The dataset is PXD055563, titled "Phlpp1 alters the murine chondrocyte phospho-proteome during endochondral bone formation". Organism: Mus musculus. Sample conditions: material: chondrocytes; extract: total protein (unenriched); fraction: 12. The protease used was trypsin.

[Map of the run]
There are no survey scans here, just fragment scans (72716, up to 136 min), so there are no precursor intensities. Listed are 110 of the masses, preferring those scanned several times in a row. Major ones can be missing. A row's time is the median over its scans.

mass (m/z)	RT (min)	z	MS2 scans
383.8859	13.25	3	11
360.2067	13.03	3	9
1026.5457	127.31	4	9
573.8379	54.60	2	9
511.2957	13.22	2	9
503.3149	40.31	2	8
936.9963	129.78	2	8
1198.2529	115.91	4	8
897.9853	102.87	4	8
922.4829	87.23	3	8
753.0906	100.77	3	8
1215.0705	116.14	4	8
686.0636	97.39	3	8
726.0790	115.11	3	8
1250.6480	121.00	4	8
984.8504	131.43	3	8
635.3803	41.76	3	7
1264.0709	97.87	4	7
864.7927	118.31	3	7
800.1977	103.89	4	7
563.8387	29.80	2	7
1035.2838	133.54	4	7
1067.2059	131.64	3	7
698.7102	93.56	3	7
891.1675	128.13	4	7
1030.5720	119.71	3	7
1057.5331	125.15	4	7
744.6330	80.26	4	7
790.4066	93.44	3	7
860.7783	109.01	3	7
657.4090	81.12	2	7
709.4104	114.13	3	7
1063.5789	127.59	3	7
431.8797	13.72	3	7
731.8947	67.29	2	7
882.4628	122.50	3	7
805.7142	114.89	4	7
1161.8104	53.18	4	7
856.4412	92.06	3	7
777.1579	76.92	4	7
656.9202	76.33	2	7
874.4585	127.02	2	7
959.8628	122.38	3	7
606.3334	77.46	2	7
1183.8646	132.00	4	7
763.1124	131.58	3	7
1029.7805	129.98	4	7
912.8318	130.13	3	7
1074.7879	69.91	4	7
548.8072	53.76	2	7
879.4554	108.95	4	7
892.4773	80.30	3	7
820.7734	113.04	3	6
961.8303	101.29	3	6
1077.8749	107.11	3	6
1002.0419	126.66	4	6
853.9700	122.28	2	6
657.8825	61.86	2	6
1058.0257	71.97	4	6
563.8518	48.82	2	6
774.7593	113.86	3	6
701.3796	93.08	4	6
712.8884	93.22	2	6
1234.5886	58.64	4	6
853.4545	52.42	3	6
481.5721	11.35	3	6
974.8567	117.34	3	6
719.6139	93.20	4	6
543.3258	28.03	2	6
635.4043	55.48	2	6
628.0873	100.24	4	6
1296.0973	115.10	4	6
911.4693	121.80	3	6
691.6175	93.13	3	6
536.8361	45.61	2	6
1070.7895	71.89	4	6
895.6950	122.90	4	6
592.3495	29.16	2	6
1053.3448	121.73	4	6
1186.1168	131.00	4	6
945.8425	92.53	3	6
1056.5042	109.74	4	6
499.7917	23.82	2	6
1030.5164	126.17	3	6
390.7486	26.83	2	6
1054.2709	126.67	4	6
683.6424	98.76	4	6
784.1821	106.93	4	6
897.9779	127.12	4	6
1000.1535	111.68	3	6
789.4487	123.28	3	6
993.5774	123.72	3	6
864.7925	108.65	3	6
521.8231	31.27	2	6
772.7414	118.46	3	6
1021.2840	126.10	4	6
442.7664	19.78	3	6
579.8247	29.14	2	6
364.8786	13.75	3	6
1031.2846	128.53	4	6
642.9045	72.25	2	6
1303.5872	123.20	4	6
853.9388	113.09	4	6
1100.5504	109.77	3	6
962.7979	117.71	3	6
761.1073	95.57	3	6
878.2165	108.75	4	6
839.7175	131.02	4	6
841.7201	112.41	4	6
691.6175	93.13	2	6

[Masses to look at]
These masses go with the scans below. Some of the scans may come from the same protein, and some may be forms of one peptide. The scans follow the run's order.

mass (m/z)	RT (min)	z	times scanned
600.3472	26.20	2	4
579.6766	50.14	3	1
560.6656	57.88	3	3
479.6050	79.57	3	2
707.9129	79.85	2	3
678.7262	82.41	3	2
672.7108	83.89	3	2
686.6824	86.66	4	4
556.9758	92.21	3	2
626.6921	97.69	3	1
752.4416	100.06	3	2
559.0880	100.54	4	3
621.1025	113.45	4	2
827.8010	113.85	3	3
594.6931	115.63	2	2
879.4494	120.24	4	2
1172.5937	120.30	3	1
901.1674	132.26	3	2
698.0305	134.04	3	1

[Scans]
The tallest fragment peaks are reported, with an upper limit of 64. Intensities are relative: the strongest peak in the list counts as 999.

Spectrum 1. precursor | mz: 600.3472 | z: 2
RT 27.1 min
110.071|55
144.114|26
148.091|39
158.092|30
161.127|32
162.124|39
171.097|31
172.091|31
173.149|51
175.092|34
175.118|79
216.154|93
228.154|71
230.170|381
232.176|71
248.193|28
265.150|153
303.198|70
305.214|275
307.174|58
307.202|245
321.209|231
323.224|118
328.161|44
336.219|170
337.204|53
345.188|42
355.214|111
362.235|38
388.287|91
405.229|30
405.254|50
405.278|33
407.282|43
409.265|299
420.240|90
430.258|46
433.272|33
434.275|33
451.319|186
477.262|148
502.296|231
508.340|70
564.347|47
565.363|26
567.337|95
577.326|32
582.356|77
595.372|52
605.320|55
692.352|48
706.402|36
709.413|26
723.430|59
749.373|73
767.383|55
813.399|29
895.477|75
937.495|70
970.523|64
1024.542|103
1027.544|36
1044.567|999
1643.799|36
Rank 1: (tmtpro)-GDGTGGK(tmtpro)
ID confidence: 90%
Protein: Peptidyl-prolyl cis-trans isomerase B (Ppib, P24369) (or a close relative)
Fragment matches: [(305.21, "tag ion"), (362.24, "b(1)"), (451.32, "y(1)"), (477.26, "b(2)"), (508.34, "y(2)"), (565.36, "y(3)"), (692.35, "b(5)"), (706.40, "y(5)-NH3"), (723.43, "y(5)"), (749.37, "b(6)")]

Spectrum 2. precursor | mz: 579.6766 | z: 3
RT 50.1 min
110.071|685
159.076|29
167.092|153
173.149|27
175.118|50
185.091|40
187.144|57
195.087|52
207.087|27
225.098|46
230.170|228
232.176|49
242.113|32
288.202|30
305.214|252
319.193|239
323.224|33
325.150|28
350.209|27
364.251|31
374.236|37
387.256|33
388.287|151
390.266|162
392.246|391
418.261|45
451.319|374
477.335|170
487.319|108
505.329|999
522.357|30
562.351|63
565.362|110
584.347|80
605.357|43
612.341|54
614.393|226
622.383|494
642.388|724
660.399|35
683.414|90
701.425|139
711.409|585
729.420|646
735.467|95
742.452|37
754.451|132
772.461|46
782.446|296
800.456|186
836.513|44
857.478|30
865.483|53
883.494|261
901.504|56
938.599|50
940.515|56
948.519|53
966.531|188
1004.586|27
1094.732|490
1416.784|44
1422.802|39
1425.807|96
Rank 1: (tmtpro)-SLHSATTIGNK(tmtpro)
ID confidence: 99%
Protein: Host cell factor 1 (Hcfc1, Q61191)
Fragment matches: [(110.07, "imm(H)"), (159.08, "internal SA"), (207.09, "internal HS-H2O"), (225.10, "internal HS"), (305.21, "tag ion"), (364.25, "a(1)"), (392.25, "b(1)"), (451.32, "y(1)"), (477.34, "a(2)"), (487.32, "b(2)-H2O"), (505.33, "b(2)"), (565.36, "y(2)"), (605.36, "y(3)-NH3"), (614.39, "a(3)"), (622.38, "y(3)"), (642.39, "b(3)"), (701.43, "a(4)"), (711.41, "b(4)-H2O"), (729.42, "b(4)"), (735.47, "y(4)"), (772.46, "a(5)"), (782.45, "b(5)-H2O"), (800.46, "b(5)"), (836.51, "y(5)"), (883.49, "b(6)-H2O"), (901.50, "b(6)")]

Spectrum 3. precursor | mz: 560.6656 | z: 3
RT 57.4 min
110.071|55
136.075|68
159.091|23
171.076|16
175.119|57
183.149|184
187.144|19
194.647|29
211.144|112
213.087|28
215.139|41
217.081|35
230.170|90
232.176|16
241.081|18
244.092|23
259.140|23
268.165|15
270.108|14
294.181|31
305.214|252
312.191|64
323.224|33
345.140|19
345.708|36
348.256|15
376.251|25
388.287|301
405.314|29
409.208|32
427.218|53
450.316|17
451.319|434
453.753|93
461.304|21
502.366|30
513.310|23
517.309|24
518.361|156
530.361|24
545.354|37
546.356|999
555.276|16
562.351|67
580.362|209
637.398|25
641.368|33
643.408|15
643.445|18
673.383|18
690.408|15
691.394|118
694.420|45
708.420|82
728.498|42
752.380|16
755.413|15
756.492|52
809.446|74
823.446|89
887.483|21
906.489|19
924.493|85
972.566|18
Rank 1: (ac)-AK(tmtpro)PLTDQEK(tmtpro)
ID confidence: 99%
Protein: Glycogen phosphorylase, liver form (Pygl, Q9ET01)
Fragment matches: [(183.15, "internal PL-CO"), (187.14, "internal LT-CO"), (211.14, "internal PL"), (215.14, "internal LT"), (217.08, "internal TD"), (244.09, "internal DQ"), (294.18, "internal PLT-H2O"), (305.21, "tag ion"), (312.19, "internal PLT"), (345.14, "internal TDQ"), (345.71, "y(3)-H2O^2"), (427.22, "internal PLTD"), (451.32, "y(1)"), (502.37, "internal K(tmtpro)P-CO"), (518.36, "a(2)"), (530.36, "internal K(tmtpro)P"), (546.36, "b(2)"), (555.28, "internal PLTDQ"), (562.35, "y(2)-H2O"), (580.36, "y(2)"), (643.41, "b(3)"), (643.45, "internal K(tmtpro)PL"), (690.41, "y(3)-H2O"), (691.39, "y(3)-NH3"), (708.42, "y(3)"), (728.50, "a(4)"), (756.49, "b(4)"), (823.45, "y(4)"), (906.49, "y(5)-H2O"), (924.49, "y(5)"), (972.57, "b(6)")]

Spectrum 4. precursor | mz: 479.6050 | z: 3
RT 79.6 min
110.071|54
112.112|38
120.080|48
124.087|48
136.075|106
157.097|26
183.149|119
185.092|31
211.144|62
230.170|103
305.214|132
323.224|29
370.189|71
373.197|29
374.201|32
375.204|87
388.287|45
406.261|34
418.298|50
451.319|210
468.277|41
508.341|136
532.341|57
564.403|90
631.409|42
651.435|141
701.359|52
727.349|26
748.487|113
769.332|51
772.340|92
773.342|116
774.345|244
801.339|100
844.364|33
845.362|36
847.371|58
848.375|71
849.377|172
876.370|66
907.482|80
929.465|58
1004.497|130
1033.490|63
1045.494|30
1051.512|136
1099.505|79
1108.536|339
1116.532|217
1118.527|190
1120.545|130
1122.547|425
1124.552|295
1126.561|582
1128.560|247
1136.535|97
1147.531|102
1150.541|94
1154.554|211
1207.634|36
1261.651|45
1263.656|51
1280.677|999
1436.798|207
Rank 1: (tmtpro)-TSWLDGK(tmtpro) plus a sodium ion in place of a proton (+21.982 Da), site not determined
ID confidence: 20%
Alternatives: (tmtpro)-YGFGEAGK(tmtpro) - 5%; none of these - 75%
The fragments do not clearly separate these candidates.
Protein: Peptidyl-prolyl cis-trans isomerase B (Ppib, P24369), if the peptide is right
Fragment matches for the first candidate: [(305.21, "tag ion"), (406.26, "b(1)"), (451.32, "y(1)"), (508.34, "y(2)"), (929.47, "b(5)"), (1436.80, "precursor")]

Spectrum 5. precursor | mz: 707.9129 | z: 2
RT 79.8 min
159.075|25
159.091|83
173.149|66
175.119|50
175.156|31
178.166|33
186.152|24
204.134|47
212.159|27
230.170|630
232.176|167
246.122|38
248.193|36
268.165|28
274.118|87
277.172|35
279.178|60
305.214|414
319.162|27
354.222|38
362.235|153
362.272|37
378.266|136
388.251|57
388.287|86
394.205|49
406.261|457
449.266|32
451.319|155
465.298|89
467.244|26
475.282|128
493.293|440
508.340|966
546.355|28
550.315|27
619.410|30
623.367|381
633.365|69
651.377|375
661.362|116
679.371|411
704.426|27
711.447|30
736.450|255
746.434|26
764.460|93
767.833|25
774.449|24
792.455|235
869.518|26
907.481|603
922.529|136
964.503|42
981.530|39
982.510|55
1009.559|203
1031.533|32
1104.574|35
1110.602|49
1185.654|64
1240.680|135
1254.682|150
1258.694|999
Rank 1: (tmtpro)-TSWLDGK(tmtpro)
ID confidence: 99%
Protein: Peptidyl-prolyl cis-trans isomerase B (Ppib, P24369)
Fragment matches: [(159.09, "imm(W)"), (246.12, "internal SW-CO"), (274.12, "internal SW"), (305.21, "tag ion"), (378.27, "a(1)"), (406.26, "b(1)"), (451.32, "y(1)"), (465.30, "a(2)"), (475.28, "b(2)-H2O"), (493.29, "b(2)"), (508.34, "y(2)"), (623.37, "y(3)"), (651.38, "a(3)"), (661.36, "b(3)-H2O"), (679.37, "b(3)"), (736.45, "y(4)"), (764.46, "a(4)"), (774.45, "b(4)-H2O"), (792.46, "b(4)"), (907.48, "b(5)"), (922.53, "y(5)"), (964.50, "b(6)"), (1009.56, "y(6)")]

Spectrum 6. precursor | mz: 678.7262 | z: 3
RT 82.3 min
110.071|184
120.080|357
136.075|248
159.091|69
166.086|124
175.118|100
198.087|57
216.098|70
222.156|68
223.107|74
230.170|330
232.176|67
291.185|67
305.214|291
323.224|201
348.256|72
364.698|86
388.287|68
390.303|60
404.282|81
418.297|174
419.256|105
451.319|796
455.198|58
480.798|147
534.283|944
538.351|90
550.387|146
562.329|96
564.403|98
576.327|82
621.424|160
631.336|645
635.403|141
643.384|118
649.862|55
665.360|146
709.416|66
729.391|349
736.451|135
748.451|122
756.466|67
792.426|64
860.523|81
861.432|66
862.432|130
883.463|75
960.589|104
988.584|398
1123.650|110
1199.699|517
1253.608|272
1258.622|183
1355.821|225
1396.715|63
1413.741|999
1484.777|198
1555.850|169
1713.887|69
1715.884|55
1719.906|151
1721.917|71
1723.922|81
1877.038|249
Rank 1: (tmtpro)-RAQLSQYFDAVK(tmtpro)
ID confidence: 99%
Protein: WW domain-binding protein 11 (Wbp11, Q923D5)
Fragment matches: [(120.08, "imm(F)"), (136.08, "imm(Y)"), (198.09, "internal SQ-H2O"), (216.10, "internal SQ"), (305.21, "tag ion"), (451.32, "y(1)"), (550.39, "y(2)"), (576.33, "b(7)^2"), (621.42, "y(3)"), (631.34, "y(8)^2"), (643.38, "b(3)-NH3"), (649.86, "b(8)^2"), (736.45, "y(4)"), (756.47, "b(4)-NH3"), (792.43, "b(11)^2"), (860.52, "b(5)"), (960.59, "a(6)"), (988.58, "b(6)"), (1396.72, "b(9)-NH3"), (1413.74, "b(9)"), (1484.78, "b(10)"), (1555.85, "y(11)-H2O")]

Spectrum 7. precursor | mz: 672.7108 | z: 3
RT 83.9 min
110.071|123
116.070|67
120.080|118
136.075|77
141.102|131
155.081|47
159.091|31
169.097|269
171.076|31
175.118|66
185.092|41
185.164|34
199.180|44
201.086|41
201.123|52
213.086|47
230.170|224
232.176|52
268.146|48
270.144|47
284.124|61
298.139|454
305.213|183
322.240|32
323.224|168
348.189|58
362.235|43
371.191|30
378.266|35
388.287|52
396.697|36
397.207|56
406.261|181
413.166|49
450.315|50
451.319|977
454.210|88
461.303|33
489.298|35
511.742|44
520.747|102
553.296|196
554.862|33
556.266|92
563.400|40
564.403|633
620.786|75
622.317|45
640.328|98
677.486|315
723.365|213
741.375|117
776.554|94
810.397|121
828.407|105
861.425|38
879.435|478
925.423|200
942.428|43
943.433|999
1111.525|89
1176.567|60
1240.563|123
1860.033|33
Rank 1: (tmtpro)-TM(ox)STSDPAEVLIK(tmtpro)
ID confidence: 99%
Protein: Protein LYRIC (Mtdh, Q80WJ7)
Fragment matches: [(141.10, "internal PA-CO"), (169.10, "internal PA"), (185.09, "internal DP-CO"), (201.09, "internal AE"), (213.09, "internal DP"), (284.12, "internal DPA"), (298.14, "internal PAE"), (305.21, "tag ion"), (378.27, "a(1)"), (397.21, "internal PAEV"), (406.26, "b(1)"), (413.17, "internal DPAE"), (451.32, "y(1)"), (489.30, "b(2)-CH4SO"), (553.30, "b(2)"), (564.40, "y(2)"), (622.32, "b(3)-H2O"), (640.33, "b(3)"), (677.49, "y(3)"), (723.37, "b(4)-H2O"), (741.38, "b(4)"), (776.55, "y(4)"), (810.40, "b(5)-H2O"), (828.41, "b(5)"), (879.44, "b(6)-CH4SO"), (925.42, "b(6)-H2O"), (943.43, "b(6)"), (1111.53, "b(8)"), (1176.57, "b(9)-CH4SO"), (1240.56, "b(9)")]

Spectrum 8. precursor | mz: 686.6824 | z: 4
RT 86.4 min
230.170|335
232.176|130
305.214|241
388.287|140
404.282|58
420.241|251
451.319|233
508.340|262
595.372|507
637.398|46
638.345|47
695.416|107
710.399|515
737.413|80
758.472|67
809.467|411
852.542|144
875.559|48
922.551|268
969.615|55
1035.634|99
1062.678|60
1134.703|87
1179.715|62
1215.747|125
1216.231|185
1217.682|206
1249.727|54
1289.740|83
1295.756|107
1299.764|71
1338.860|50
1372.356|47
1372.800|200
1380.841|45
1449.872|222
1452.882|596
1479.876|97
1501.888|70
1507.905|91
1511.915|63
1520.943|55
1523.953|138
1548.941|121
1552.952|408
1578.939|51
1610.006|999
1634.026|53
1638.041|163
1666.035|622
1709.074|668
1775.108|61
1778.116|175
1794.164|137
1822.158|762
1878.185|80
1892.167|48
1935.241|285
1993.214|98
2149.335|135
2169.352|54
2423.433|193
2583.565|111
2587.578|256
Rank 1: (tmtpro)-DK(tmtpro)PLK(tmtpro)DVIIVDSGK(tmtpro)
ID confidence: 99%
Protein: Peptidyl-prolyl cis-trans isomerase B (Ppib, P24369)
Fragment matches: [(305.21, "tag ion"), (420.24, "b(1)"), (451.32, "y(1)"), (508.34, "y(2)"), (595.37, "y(3)"), (710.40, "y(4)"), (758.47, "internal PLK(tmtpro)D"), (809.47, "y(5)"), (852.54, "b(2)"), (922.55, "y(6)"), (1035.63, "y(7)"), (1062.68, "b(4)"), (1134.70, "y(8)"), (1249.73, "y(9)"), (1372.36, "precursor^2"), (1610.01, "b(6)"), (1709.07, "b(7)"), (1794.16, "a(8)"), (1822.16, "b(8)"), (1892.17, "y(12)"), (1935.24, "b(9)"), (2149.34, "b(11)")]

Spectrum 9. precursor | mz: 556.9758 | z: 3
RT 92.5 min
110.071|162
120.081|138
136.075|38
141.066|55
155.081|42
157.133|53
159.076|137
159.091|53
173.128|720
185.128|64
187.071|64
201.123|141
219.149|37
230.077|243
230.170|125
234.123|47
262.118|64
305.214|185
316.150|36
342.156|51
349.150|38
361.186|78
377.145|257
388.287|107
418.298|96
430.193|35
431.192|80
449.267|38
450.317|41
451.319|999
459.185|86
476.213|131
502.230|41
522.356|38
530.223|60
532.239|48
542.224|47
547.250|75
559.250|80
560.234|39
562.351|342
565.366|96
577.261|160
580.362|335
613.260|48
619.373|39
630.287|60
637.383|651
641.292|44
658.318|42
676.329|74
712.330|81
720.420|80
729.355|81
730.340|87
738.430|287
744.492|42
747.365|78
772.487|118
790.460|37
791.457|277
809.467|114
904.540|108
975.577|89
Rank 1: TVDNFVALATGEK(tmtpro)
ID confidence: 99%
Protein: Peptidyl-prolyl cis-trans isomerase B (Ppib, P24369)
Fragment matches: [(120.08, "imm(F)"), (141.07, "internal TG-H2O"), (157.13, "internal AL-CO"), (159.08, "internal TG"), (173.13, "a(2)"), (185.13, "internal AL"), (187.07, "internal GE"), (201.12, "b(2)"), (230.08, "internal DN"), (234.12, "internal NF-CO"), (262.12, "internal NF"), (305.21, "tag ion"), (316.15, "b(3)"), (361.19, "internal NFV"), (377.15, "internal DNF"), (430.19, "b(4)"), (451.32, "y(1)"), (476.21, "internal VDNF"), (559.25, "b(5)-H2O"), (560.23, "b(5)-NH3"), (562.35, "y(2)-H2O"), (577.26, "b(5)"), (580.36, "y(2)"), (619.37, "y(3)-H2O"), (637.38, "y(3)"), (658.32, "b(6)-H2O"), (676.33, "b(6)"), (720.42, "y(4)-H2O"), (729.36, "b(7)-H2O"), (730.34, "b(7)-NH3"), (738.43, "y(4)"), (747.37, "b(7)"), (791.46, "y(5)-H2O"), (809.47, "y(5)"), (904.54, "y(6)-H2O"), (975.58, "y(7)-H2O")]

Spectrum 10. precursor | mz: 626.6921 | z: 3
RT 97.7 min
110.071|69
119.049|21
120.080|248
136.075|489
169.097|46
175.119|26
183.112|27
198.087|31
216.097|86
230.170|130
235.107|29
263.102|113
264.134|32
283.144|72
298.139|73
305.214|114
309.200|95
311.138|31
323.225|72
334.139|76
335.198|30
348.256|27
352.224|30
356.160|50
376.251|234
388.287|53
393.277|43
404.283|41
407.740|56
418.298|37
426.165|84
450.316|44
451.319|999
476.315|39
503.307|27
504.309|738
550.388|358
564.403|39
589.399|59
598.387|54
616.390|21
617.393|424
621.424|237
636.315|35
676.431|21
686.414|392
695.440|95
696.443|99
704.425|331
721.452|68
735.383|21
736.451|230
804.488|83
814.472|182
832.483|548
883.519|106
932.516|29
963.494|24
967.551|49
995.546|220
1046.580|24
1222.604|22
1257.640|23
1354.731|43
Relative to scan 6, this peptide measures about 156.10 Da lighter. Shared peaks include that scan's y(1), y(2), y(3) and y(4). Shifted by that mass: that scan's b(5) to 704.43 (b(4) here), b(6) to 832.48 (b(5) here), b(9) to 1257.64 (b(8) here).
Rank 1: (tmtpro)-AQLSQYFDAVK(tmtpro)
ID confidence: 99%
Protein: WW domain-binding protein 11 (Wbp11, Q923D5)
Fragment matches: [(120.08, "imm(F)"), (136.08, "imm(Y)"), (198.09, "internal SQ-H2O"), (216.10, "internal SQ"), (235.11, "internal FD-CO"), (263.10, "internal FD"), (283.14, "internal YF-CO"), (305.21, "tag ion"), (311.14, "internal YF"), (334.14, "internal FDA"), (348.26, "a(1)"), (376.25, "b(1)"), (426.17, "internal YFD"), (451.32, "y(1)"), (476.32, "a(2)"), (504.31, "b(2)"), (550.39, "y(2)"), (589.40, "a(3)"), (617.39, "b(3)"), (621.42, "y(3)"), (676.43, "a(4)"), (686.41, "b(4)-H2O"), (704.43, "b(4)"), (736.45, "y(4)"), (804.49, "a(5)"), (814.47, "b(5)-H2O"), (832.48, "b(5)"), (883.52, "y(5)"), (967.55, "a(6)"), (995.55, "b(6)"), (1046.58, "y(6)"), (1257.64, "b(8)")]

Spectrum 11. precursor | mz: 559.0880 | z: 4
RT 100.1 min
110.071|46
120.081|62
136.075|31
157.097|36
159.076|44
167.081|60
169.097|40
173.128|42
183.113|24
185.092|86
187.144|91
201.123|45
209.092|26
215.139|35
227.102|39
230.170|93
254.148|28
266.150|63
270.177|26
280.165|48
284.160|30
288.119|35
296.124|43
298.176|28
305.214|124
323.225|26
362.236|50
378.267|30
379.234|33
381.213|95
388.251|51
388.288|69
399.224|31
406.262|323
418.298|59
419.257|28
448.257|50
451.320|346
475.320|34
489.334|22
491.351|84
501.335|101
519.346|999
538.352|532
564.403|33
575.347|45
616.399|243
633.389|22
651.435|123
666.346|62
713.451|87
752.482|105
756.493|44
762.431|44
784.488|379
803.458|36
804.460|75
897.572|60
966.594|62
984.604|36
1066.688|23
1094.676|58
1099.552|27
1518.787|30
Rank 1: (tmtpro)-TLPPAISAEPSITLSK(tmtpro)
ID confidence: 99%
Protein: Protein LYRIC (Mtdh, Q80WJ7)
Fragment matches: [(157.10, "internal PS-CO"), (159.08, "internal SA"), (167.08, "internal PS-H2O"), (169.10, "internal PA"), (173.13, "internal IS-CO"), (183.11, "internal IS-H2O"), (185.09, "internal PS"), (187.14, "internal IT-CO"), (201.12, "internal IS"), (209.09, "internal EP-H2O"), (215.14, "internal IT"), (227.10, "internal EP"), (266.15, "internal PPA"), (280.17, "internal PSI-H2O"), (288.12, "internal SAE"), (298.18, "internal PSI"), (305.21, "tag ion"), (378.27, "a(1)"), (379.23, "internal LPPA"), (399.22, "internal PSIT"), (406.26, "b(1)"), (451.32, "y(1)"), (491.35, "a(2)"), (501.34, "b(2)-H2O"), (519.35, "b(2)"), (538.35, "y(2)"), (616.40, "b(3)"), (651.44, "y(3)"), (713.45, "b(4)"), (752.48, "y(4)"), (756.49, "a(5)"), (784.49, "b(5)"), (897.57, "b(6)"), (966.59, "b(7)-H2O"), (984.60, "b(7)")]

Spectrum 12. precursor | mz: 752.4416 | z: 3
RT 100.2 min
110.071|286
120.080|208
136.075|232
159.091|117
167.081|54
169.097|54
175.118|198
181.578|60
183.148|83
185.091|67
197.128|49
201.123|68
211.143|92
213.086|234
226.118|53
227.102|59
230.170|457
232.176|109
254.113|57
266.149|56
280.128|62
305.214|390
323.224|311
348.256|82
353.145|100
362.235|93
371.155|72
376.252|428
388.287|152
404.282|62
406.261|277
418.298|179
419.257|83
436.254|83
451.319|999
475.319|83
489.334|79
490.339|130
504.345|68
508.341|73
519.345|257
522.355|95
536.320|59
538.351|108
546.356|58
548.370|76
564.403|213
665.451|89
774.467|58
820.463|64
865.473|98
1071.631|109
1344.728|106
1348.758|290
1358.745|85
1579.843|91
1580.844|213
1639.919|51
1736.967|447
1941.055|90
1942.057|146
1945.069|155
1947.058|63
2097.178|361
Rank 1: none found

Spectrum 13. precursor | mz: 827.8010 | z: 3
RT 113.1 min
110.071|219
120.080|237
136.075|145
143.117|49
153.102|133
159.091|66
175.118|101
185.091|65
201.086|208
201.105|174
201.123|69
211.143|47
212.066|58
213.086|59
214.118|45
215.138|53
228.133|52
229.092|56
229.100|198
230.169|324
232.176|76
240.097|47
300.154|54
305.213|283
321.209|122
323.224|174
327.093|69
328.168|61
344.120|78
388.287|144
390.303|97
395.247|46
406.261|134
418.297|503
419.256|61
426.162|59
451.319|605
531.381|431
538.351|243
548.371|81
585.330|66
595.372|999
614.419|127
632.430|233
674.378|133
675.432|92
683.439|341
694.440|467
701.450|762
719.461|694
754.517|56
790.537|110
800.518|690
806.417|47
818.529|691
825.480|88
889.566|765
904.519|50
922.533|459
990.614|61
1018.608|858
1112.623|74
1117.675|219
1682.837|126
Rank 1: (tmtpro)-LITSVAEVVNNDPMVGSK(tmtpro)
ID confidence: 99%
Protein: Glycogen phosphorylase, liver form (Pygl, Q9ET01)
Fragment matches: [(185.09, "internal DP-CO"), (201.09, "internal AE"), (201.11, "internal PM-CO"), (213.09, "internal DP"), (214.12, "internal VN"), (215.14, "internal IT"), (229.09, "internal NN"), (229.10, "internal PM"), (300.15, "internal VAE"), (305.21, "tag ion"), (328.17, "internal PMV"), (344.12, "internal NND"), (390.30, "a(1)"), (418.30, "b(1)"), (451.32, "y(1)"), (531.38, "b(2)"), (538.35, "y(2)"), (595.37, "y(3)"), (614.42, "b(3)-H2O"), (632.43, "b(3)"), (694.44, "y(4)"), (701.45, "b(4)-H2O"), (719.46, "b(4)"), (790.54, "a(5)"), (800.52, "b(5)-H2O"), (818.53, "b(5)"), (825.48, "y(5)"), (889.57, "b(6)"), (904.52, "y(6)-H2O"), (922.53, "y(6)"), (990.61, "a(7)"), (1018.61, "b(7)"), (1117.68, "b(8)")]

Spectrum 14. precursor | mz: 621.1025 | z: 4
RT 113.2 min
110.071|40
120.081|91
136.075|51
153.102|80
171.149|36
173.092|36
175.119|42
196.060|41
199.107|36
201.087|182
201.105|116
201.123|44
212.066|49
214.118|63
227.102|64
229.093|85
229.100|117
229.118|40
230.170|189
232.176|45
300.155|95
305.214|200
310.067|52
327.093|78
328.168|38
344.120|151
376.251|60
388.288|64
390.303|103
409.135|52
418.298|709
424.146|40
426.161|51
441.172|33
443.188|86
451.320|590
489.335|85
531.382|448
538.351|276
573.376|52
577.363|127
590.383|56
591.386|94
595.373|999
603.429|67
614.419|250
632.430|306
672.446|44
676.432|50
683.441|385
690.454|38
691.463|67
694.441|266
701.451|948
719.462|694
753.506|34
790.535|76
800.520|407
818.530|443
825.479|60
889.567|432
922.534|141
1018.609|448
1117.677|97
The same neutral mass as scan 13, at another charge and at about the same time. Recurring here: that scan's b(7), b(8), y(1), y(2), y(3), y(4), y(5) and y(6).
Rank 1: (tmtpro)-LITSVAEVVNNDPMVGSK(tmtpro)
ID confidence: 99%
Protein: Glycogen phosphorylase, liver form (Pygl, Q9ET01)
Fragment matches: [(173.09, "internal AE-CO"), (201.09, "internal AE"), (201.11, "internal PM-CO"), (201.12, "internal EV-CO"), (214.12, "internal VN"), (229.09, "internal NN"), (229.10, "internal PM"), (229.12, "internal EV"), (300.16, "internal VAE"), (305.21, "tag ion"), (328.17, "internal PMV"), (344.12, "internal NND"), (390.30, "a(1)"), (418.30, "b(1)"), (441.17, "internal NNDP"), (443.19, "internal VNND"), (451.32, "y(1)"), (531.38, "b(2)"), (538.35, "y(2)"), (577.36, "y(3)-H2O"), (595.37, "y(3)"), (614.42, "b(3)-H2O"), (632.43, "b(3)"), (676.43, "y(4)-H2O"), (691.46, "a(4)"), (694.44, "y(4)"), (701.45, "b(4)-H2O"), (719.46, "b(4)"), (790.54, "a(5)"), (800.52, "b(5)-H2O"), (818.53, "b(5)"), (825.48, "y(5)"), (889.57, "b(6)"), (922.53, "y(6)"), (1018.61, "b(7)"), (1117.68, "b(8)")]

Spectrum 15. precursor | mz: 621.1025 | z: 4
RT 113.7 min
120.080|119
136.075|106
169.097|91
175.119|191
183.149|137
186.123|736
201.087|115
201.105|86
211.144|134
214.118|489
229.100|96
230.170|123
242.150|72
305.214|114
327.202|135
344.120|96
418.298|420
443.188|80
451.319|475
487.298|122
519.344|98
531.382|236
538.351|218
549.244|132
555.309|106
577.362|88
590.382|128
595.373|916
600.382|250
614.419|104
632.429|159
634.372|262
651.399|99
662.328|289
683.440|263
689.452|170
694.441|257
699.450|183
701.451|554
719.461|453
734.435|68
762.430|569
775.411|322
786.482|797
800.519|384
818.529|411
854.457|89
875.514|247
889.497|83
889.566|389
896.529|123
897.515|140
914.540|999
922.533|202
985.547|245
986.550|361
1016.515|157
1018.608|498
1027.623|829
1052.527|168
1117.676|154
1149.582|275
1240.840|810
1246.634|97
Same precursor as scan 14. Recurring here: that scan's b(6), b(7), b(8), y(1), y(2), y(3), y(4) and y(6).
Rank 1: (tmtpro)-LITSVAEVVNNDPMVGSK(tmtpro)
ID confidence: 99%
Protein: Glycogen phosphorylase, liver form (Pygl, Q9ET01)
Fragment matches: [(305.21, "tag ion"), (344.12, "internal NND"), (418.30, "b(1)"), (443.19, "internal VNND"), (451.32, "y(1)"), (531.38, "b(2)"), (538.35, "y(2)"), (577.36, "y(3)-H2O"), (595.37, "y(3)"), (614.42, "b(3)-H2O"), (632.43, "b(3)"), (694.44, "y(4)"), (701.45, "b(4)-H2O"), (719.46, "b(4)"), (800.52, "b(5)-H2O"), (818.53, "b(5)"), (889.57, "b(6)"), (922.53, "y(6)"), (1018.61, "b(7)"), (1117.68, "b(8)")]
Looks chimeric with: (tmtpro)-LTDQLPLIIVC(cam)DR (3+, m/z 620.69): y(1) 175.12, b(2) 519.34, y(4) 549.24, b(3) 634.37, y(5) 662.33, b(4) 762.43, y(6) 775.41, b(5) 875.51, y(8) 985.55

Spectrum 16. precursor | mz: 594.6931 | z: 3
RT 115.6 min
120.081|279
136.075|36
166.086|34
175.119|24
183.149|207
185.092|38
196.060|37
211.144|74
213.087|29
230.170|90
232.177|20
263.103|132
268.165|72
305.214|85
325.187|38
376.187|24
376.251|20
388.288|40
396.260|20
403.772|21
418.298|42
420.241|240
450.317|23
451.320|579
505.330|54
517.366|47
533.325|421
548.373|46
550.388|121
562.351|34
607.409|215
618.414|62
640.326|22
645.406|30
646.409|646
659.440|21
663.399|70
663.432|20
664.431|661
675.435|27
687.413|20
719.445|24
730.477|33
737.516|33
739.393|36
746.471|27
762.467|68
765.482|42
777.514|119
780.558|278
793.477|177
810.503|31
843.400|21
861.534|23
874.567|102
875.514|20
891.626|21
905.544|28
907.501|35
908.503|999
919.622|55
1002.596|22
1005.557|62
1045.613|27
Rank 1: (tmtpro)-DLLFDPLGGVK(tmtpro)
ID confidence: 99%
Protein: Zinc finger CCCH type containing 7B (Zc3h7b, F8VPP8)
Fragment matches: [(120.08, "imm(F)"), (183.15, "internal PL-CO"), (185.09, "internal DP-CO"), (211.14, "internal PL"), (213.09, "internal DP"), (263.10, "internal FD"), (268.17, "internal PLG"), (305.21, "tag ion"), (325.19, "internal PLGG"), (376.19, "internal LFD"), (420.24, "b(1)"), (451.32, "y(1)"), (505.33, "a(2)"), (533.33, "b(2)"), (550.39, "y(2)"), (607.41, "y(3)"), (618.41, "a(3)"), (646.41, "b(3)"), (664.43, "y(4)"), (765.48, "a(4)"), (777.51, "y(5)"), (793.48, "b(4)"), (874.57, "y(6)"), (908.50, "b(5)"), (1005.56, "b(6)")]

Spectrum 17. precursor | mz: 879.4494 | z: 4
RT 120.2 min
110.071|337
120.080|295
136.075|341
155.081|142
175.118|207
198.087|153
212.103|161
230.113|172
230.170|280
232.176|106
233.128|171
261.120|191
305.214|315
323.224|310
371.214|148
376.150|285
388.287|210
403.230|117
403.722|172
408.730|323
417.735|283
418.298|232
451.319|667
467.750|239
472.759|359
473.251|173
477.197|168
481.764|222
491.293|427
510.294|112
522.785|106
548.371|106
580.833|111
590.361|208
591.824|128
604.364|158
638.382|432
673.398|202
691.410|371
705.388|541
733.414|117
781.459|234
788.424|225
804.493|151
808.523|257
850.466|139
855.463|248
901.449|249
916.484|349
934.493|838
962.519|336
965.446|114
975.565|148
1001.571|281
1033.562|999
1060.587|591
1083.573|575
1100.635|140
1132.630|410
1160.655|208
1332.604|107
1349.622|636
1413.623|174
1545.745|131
Rank 1: (tmtpro)-WVDTQVVLALPYDTPVPGYMNNTVNTM(ox)R
ID confidence: 85%
Alternatives: (tmtpro)-WVDTQVVLALPYDTPVPGYM(ox)NNTVNTMR - 5%
Positional isomers that this scan does not fully resolve.
Protein: Glycogen phosphorylase, liver form (Pygl, Q9ET01)
Fragment matches for the first candidate: [(136.08, "imm(Y)"), (175.12, "y(1)"), (212.10, "y(3)^2"), (305.21, "tag ion"), (376.15, "internal PYD"), (477.20, "internal PYDT"), (491.29, "b(1)"), (590.36, "b(2)"), (705.39, "b(3)"), (788.42, "b(4)-H2O"), (901.45, "y(8)-CH4SO"), (916.48, "b(5)-H2O"), (934.49, "b(5)"), (965.45, "y(8)"), (1033.56, "b(6)"), (1132.63, "b(7)"), (1349.62, "y(12)-CH4SO"), (1413.62, "y(12)"), (1545.75, "y(14)-CH4SO")]

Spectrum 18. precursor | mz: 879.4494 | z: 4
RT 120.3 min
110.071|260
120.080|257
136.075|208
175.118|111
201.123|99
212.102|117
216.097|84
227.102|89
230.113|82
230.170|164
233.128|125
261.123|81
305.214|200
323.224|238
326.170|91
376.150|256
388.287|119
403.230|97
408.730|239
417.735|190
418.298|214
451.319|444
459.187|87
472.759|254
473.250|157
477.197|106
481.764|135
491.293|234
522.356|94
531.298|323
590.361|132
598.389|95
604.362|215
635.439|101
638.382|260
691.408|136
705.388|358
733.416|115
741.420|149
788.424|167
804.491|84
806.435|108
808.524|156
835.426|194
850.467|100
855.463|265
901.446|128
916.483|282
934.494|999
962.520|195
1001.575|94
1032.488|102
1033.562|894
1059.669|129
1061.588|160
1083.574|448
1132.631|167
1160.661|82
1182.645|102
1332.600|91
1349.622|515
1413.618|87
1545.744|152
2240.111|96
Rank 1: (tmtpro)-WVDTQVVLALPYDTPVPGYM(ox)NNTVNTMR
ID confidence: 45%
Alternatives: (tmtpro)-WVDTQVVLALPYDTPVPGYMNNTVNTM(ox)R - 45%
Positional isomers that this scan does not fully resolve.
Protein: Glycogen phosphorylase, liver form (Pygl, Q9ET01)
Fragment matches for the first candidate: [(136.08, "imm(Y)"), (175.12, "y(1)"), (305.21, "tag ion"), (376.15, "internal PYD"), (477.20, "internal PYDT"), (491.29, "b(1)"), (590.36, "b(2)"), (705.39, "b(3)"), (788.42, "b(4)-H2O"), (806.44, "b(4)"), (916.48, "b(5)-H2O"), (934.49, "b(5)"), (1032.49, "y(9)-CH4SO"), (1033.56, "b(6)"), (1132.63, "b(7)"), (1349.62, "y(12)-CH4SO"), (1413.62, "y(12)"), (1545.74, "y(14)-CH4SO")]

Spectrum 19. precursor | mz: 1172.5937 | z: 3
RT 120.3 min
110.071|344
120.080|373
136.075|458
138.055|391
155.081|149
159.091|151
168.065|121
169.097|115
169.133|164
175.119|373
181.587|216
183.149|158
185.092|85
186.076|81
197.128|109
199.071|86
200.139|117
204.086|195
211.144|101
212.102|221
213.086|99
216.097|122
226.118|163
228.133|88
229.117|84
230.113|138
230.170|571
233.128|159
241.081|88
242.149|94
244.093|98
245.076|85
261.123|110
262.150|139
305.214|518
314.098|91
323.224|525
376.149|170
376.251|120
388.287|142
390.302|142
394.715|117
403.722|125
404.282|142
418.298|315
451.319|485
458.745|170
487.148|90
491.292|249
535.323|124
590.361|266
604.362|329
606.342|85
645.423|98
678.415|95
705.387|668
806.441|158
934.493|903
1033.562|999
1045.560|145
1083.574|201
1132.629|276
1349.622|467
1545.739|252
Rank 1: (tmtpro)-WVDTQVVLALPYDTPVP(ox)GYMNNTVNTMR with an M+1 precursor
ID confidence: 55%
Alternatives: (tmtpro)-WVDTQVVLALPYDTPVPGYM(ox)NNTVNTMR with an M+1 precursor - 20%; (tmtpro)-WVDTQVVLALPYDTPVPGYMNNTVNTM(ox)R with an M+1 precursor - 10%; none of these - 15%
Positional isomers that this scan does not fully resolve.
Protein: Glycogen phosphorylase, liver form (Pygl, Q9ET01), if the peptide is right
Fragment matches for the first candidate: [(136.08, "imm(Y)"), (159.09, "imm(W)"), (175.12, "y(1)"), (305.21, "tag ion"), (376.15, "internal PYD"), (491.29, "b(1)"), (590.36, "b(2)"), (705.39, "b(3)"), (806.44, "b(4)"), (934.49, "b(5)"), (1033.56, "b(6)"), (1132.63, "b(7)")]

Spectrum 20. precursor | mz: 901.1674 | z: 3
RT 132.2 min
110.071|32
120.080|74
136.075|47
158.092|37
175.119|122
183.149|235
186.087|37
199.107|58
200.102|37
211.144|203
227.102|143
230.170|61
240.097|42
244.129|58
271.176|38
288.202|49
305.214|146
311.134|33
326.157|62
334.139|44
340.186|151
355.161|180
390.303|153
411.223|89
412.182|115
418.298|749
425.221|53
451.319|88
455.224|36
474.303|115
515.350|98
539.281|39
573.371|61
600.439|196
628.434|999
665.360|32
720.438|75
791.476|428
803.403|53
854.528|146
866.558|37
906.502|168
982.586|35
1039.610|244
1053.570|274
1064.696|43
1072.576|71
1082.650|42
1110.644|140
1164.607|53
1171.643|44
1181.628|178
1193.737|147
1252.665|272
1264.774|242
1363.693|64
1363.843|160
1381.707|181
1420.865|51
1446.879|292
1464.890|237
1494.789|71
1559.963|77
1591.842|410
Rank 1: (tmtpro)-LPLPEQGAPLEAQFDAFVSVLR
ID confidence: 99%
Protein: Paladin (Pald1, A0A0R4J007)
Fragment matches: [(120.08, "imm(F)"), (158.09, "y(1)-NH3"), (175.12, "y(1)"), (183.15, "internal PL-CO"), (186.09, "internal QG"), (199.11, "internal PE-CO"), (200.10, "internal AQ"), (211.14, "internal PL"), (227.10, "internal PE"), (271.18, "y(2)-NH3"), (288.20, "y(2)"), (305.21, "tag ion"), (334.14, "internal FDA"), (340.19, "internal LPE"), (355.16, "internal PEQ"), (390.30, "a(1)"), (411.22, "internal APLE"), (412.18, "internal PEQG"), (418.30, "b(1)"), (474.30, "y(4)"), (515.35, "b(2)"), (539.28, "internal PLEAQ"), (573.37, "y(5)"), (600.44, "a(3)"), (628.43, "b(3)"), (720.44, "y(6)"), (791.48, "y(7)"), (854.53, "b(5)"), (906.50, "y(8)"), (982.59, "b(6)"), (1039.61, "b(7)"), (1053.57, "y(9)"), (1082.65, "a(8)"), (1110.64, "b(8)"), (1164.61, "y(10)-NH3"), (1181.63, "y(10)"), (1252.67, "y(11)"), (1363.69, "y(12)-H2O"), (1381.71, "y(12)"), (1494.79, "y(13)"), (1591.84, "y(14)")]

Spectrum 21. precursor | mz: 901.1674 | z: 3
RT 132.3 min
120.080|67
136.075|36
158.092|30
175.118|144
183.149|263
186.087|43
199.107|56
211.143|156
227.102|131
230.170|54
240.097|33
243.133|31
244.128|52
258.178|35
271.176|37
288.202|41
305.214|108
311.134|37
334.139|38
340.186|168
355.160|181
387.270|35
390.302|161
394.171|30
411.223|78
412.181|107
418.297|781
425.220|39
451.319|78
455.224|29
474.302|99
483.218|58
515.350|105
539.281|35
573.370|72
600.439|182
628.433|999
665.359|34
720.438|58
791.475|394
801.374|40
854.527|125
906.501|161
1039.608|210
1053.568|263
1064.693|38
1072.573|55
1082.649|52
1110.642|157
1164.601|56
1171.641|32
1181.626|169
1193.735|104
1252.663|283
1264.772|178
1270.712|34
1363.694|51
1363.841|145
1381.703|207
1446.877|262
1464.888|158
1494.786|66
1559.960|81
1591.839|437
Same precursor as scan 20 and at about the same time. Recurring here: that scan's y(7), y(8), y(9), y(10), y(11), y(12), y(13) and y(14).
Rank 1: (tmtpro)-LPLPEQGAPLEAQFDAFVSVLR
ID confidence: 99%
Protein: Paladin (Pald1, A0A0R4J007)
Fragment matches: [(120.08, "imm(F)"), (158.09, "y(1)-NH3"), (175.12, "y(1)"), (183.15, "internal PL-CO"), (186.09, "internal QG"), (199.11, "internal PE-CO"), (211.14, "internal PL"), (227.10, "internal PE"), (243.13, "internal LE"), (271.18, "y(2)-NH3"), (288.20, "y(2)"), (305.21, "tag ion"), (334.14, "internal FDA"), (340.19, "internal LPE"), (355.16, "internal PEQ"), (387.27, "y(3)"), (390.30, "a(1)"), (411.22, "internal APLE"), (412.18, "internal PEQG"), (418.30, "b(1)"), (474.30, "y(4)"), (483.22, "internal PEQGA"), (515.35, "b(2)"), (539.28, "internal PLEAQ"), (573.37, "y(5)"), (600.44, "a(3)"), (628.43, "b(3)"), (720.44, "y(6)"), (791.48, "y(7)"), (854.53, "b(5)"), (906.50, "y(8)"), (1039.61, "b(7)"), (1053.57, "y(9)"), (1082.65, "a(8)"), (1110.64, "b(8)"), (1164.60, "y(10)-NH3"), (1181.63, "y(10)"), (1252.66, "y(11)"), (1363.69, "y(12)-H2O"), (1381.70, "y(12)"), (1494.79, "y(13)"), (1591.84, "y(14)")]

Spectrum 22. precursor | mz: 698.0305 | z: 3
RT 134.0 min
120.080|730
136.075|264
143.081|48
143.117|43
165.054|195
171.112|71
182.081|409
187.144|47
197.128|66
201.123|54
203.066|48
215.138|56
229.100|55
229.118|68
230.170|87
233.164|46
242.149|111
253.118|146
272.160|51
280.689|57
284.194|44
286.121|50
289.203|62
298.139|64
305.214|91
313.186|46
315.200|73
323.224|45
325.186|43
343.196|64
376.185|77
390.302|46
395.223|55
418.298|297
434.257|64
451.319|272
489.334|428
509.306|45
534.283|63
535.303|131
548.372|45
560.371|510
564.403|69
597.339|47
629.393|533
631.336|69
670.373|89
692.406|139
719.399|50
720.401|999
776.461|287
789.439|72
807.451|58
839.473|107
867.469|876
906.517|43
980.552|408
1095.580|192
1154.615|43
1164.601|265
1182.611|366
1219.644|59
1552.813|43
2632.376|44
Rank 1: (tmtpro)-LAAC(cam)FLDSMATLGLAAY
ID confidence: 99%
Protein: Glycogen phosphorylase, liver form (Pygl, Q9ET01) (or a close relative)
Fragment matches: [(120.08, "imm(F)"), (136.08, "imm(Y)"), (143.08, "internal AA"), (143.12, "internal LG-CO"), (171.11, "internal LG"), (182.08, "y(1)"), (187.14, "internal TL-CO"), (197.13, "internal TL-H2O"), (201.12, "internal LD-CO"), (203.07, "internal DS"), (215.14, "internal TL"), (229.12, "internal LD"), (242.15, "internal GLA"), (253.12, "y(2)"), (272.16, "internal TLG"), (284.19, "internal LGL"), (305.21, "tag ion"), (313.19, "internal GLAA"), (343.20, "internal ATLG"), (376.19, "internal FLD"), (390.30, "a(1)"), (418.30, "b(1)"), (489.33, "b(2)"), (560.37, "b(3)"), (692.41, "a(4)"), (720.40, "b(4)"), (839.47, "a(5)"), (867.47, "b(5)"), (980.55, "b(6)"), (1095.58, "b(7)"), (1154.62, "a(8)"), (1164.60, "b(8)-H2O"), (1182.61, "b(8)")]

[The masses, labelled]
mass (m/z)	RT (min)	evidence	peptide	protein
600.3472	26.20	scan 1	(tmtpro)-GDGTGGK(tmtpro)	Ppib (or a close relative)
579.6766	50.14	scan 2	(tmtpro)-SLHSATTIGNK(tmtpro)	Hcfc1
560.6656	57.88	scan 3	(ac)-AK(tmtpro)PLTDQEK(tmtpro)	Pygl
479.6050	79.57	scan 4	(tmtpro)-TSWLDGK(tmtpro) with a sodium ion in place of a proton (+21.982 Da) (unlocalised) (only a guess)	Ppib, if the peptide is right
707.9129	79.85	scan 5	(tmtpro)-TSWLDGK(tmtpro)	Ppib
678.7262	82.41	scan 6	(tmtpro)-RAQLSQYFDAVK(tmtpro)	Wbp11
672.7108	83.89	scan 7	(tmtpro)-TM(ox)STSDPAEVLIK(tmtpro)	Mtdh
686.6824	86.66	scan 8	(tmtpro)-DK(tmtpro)PLK(tmtpro)DVIIVDSGK(tmtpro)	Ppib
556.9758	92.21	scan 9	TVDNFVALATGEK(tmtpro)	Ppib
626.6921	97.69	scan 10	(tmtpro)-AQLSQYFDAVK(tmtpro)	Wbp11
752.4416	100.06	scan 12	unassigned	-
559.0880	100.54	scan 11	(tmtpro)-TLPPAISAEPSITLSK(tmtpro)	Mtdh
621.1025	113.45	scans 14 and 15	(tmtpro)-LITSVAEVVNNDPMVGSK(tmtpro)	Pygl
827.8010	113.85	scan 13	(tmtpro)-LITSVAEVVNNDPMVGSK(tmtpro)	Pygl
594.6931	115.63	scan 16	(tmtpro)-DLLFDPLGGVK(tmtpro)	Zc3h7b
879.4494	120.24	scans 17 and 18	(tmtpro)-WVDTQVVLALPYDTPVPGYMNNTVNTM(ox)R (site uncertain)	Pygl
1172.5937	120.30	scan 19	(tmtpro)-WVDTQVVLALPYDTPVP(ox)GYMNNTVNTMR with an M+1 precursor (uncertain)	Pygl, if the peptide is right
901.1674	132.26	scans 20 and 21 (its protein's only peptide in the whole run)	(tmtpro)-LPLPEQGAPLEAQFDAFVSVLR	Pald1 (rests on one peptide)
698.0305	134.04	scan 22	(tmtpro)-LAAC(cam)FLDSMATLGLAAY	Pygl (or a close relative)

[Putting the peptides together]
- Scans 1, 5, 8 and 9: 4 peptides of Peptidyl-prolyl cis-trans isomerase B (Ppib, P24369). These scans cover residues 72-84, 110-116, 159-165 and 191-204 of its 216 residues. 1 of the peptides could also come from a close relative. Scan 4 may belong here too.
- Scans 3, 13, 14, 15, 17, 18 and 22: 4 peptides of Glycogen phosphorylase, liver form (Pygl, Q9ET01). These scans cover residues 2-10, 140-156, 216-243 and 623-640 of its 850 residues. 1 of the peptides could also come from a close relative. Scan 19 may belong here too.
- Scans 6 and 10: 2 peptides of WW domain-binding protein 11 (Wbp11, Q923D5). These scans cover residues 118-129 of its 641 residues.
- Scans 7 and 11: 2 peptides of Protein LYRIC (Mtdh, Q80WJ7). These scans cover residues 489-501 and 508-523 of its 579 residues.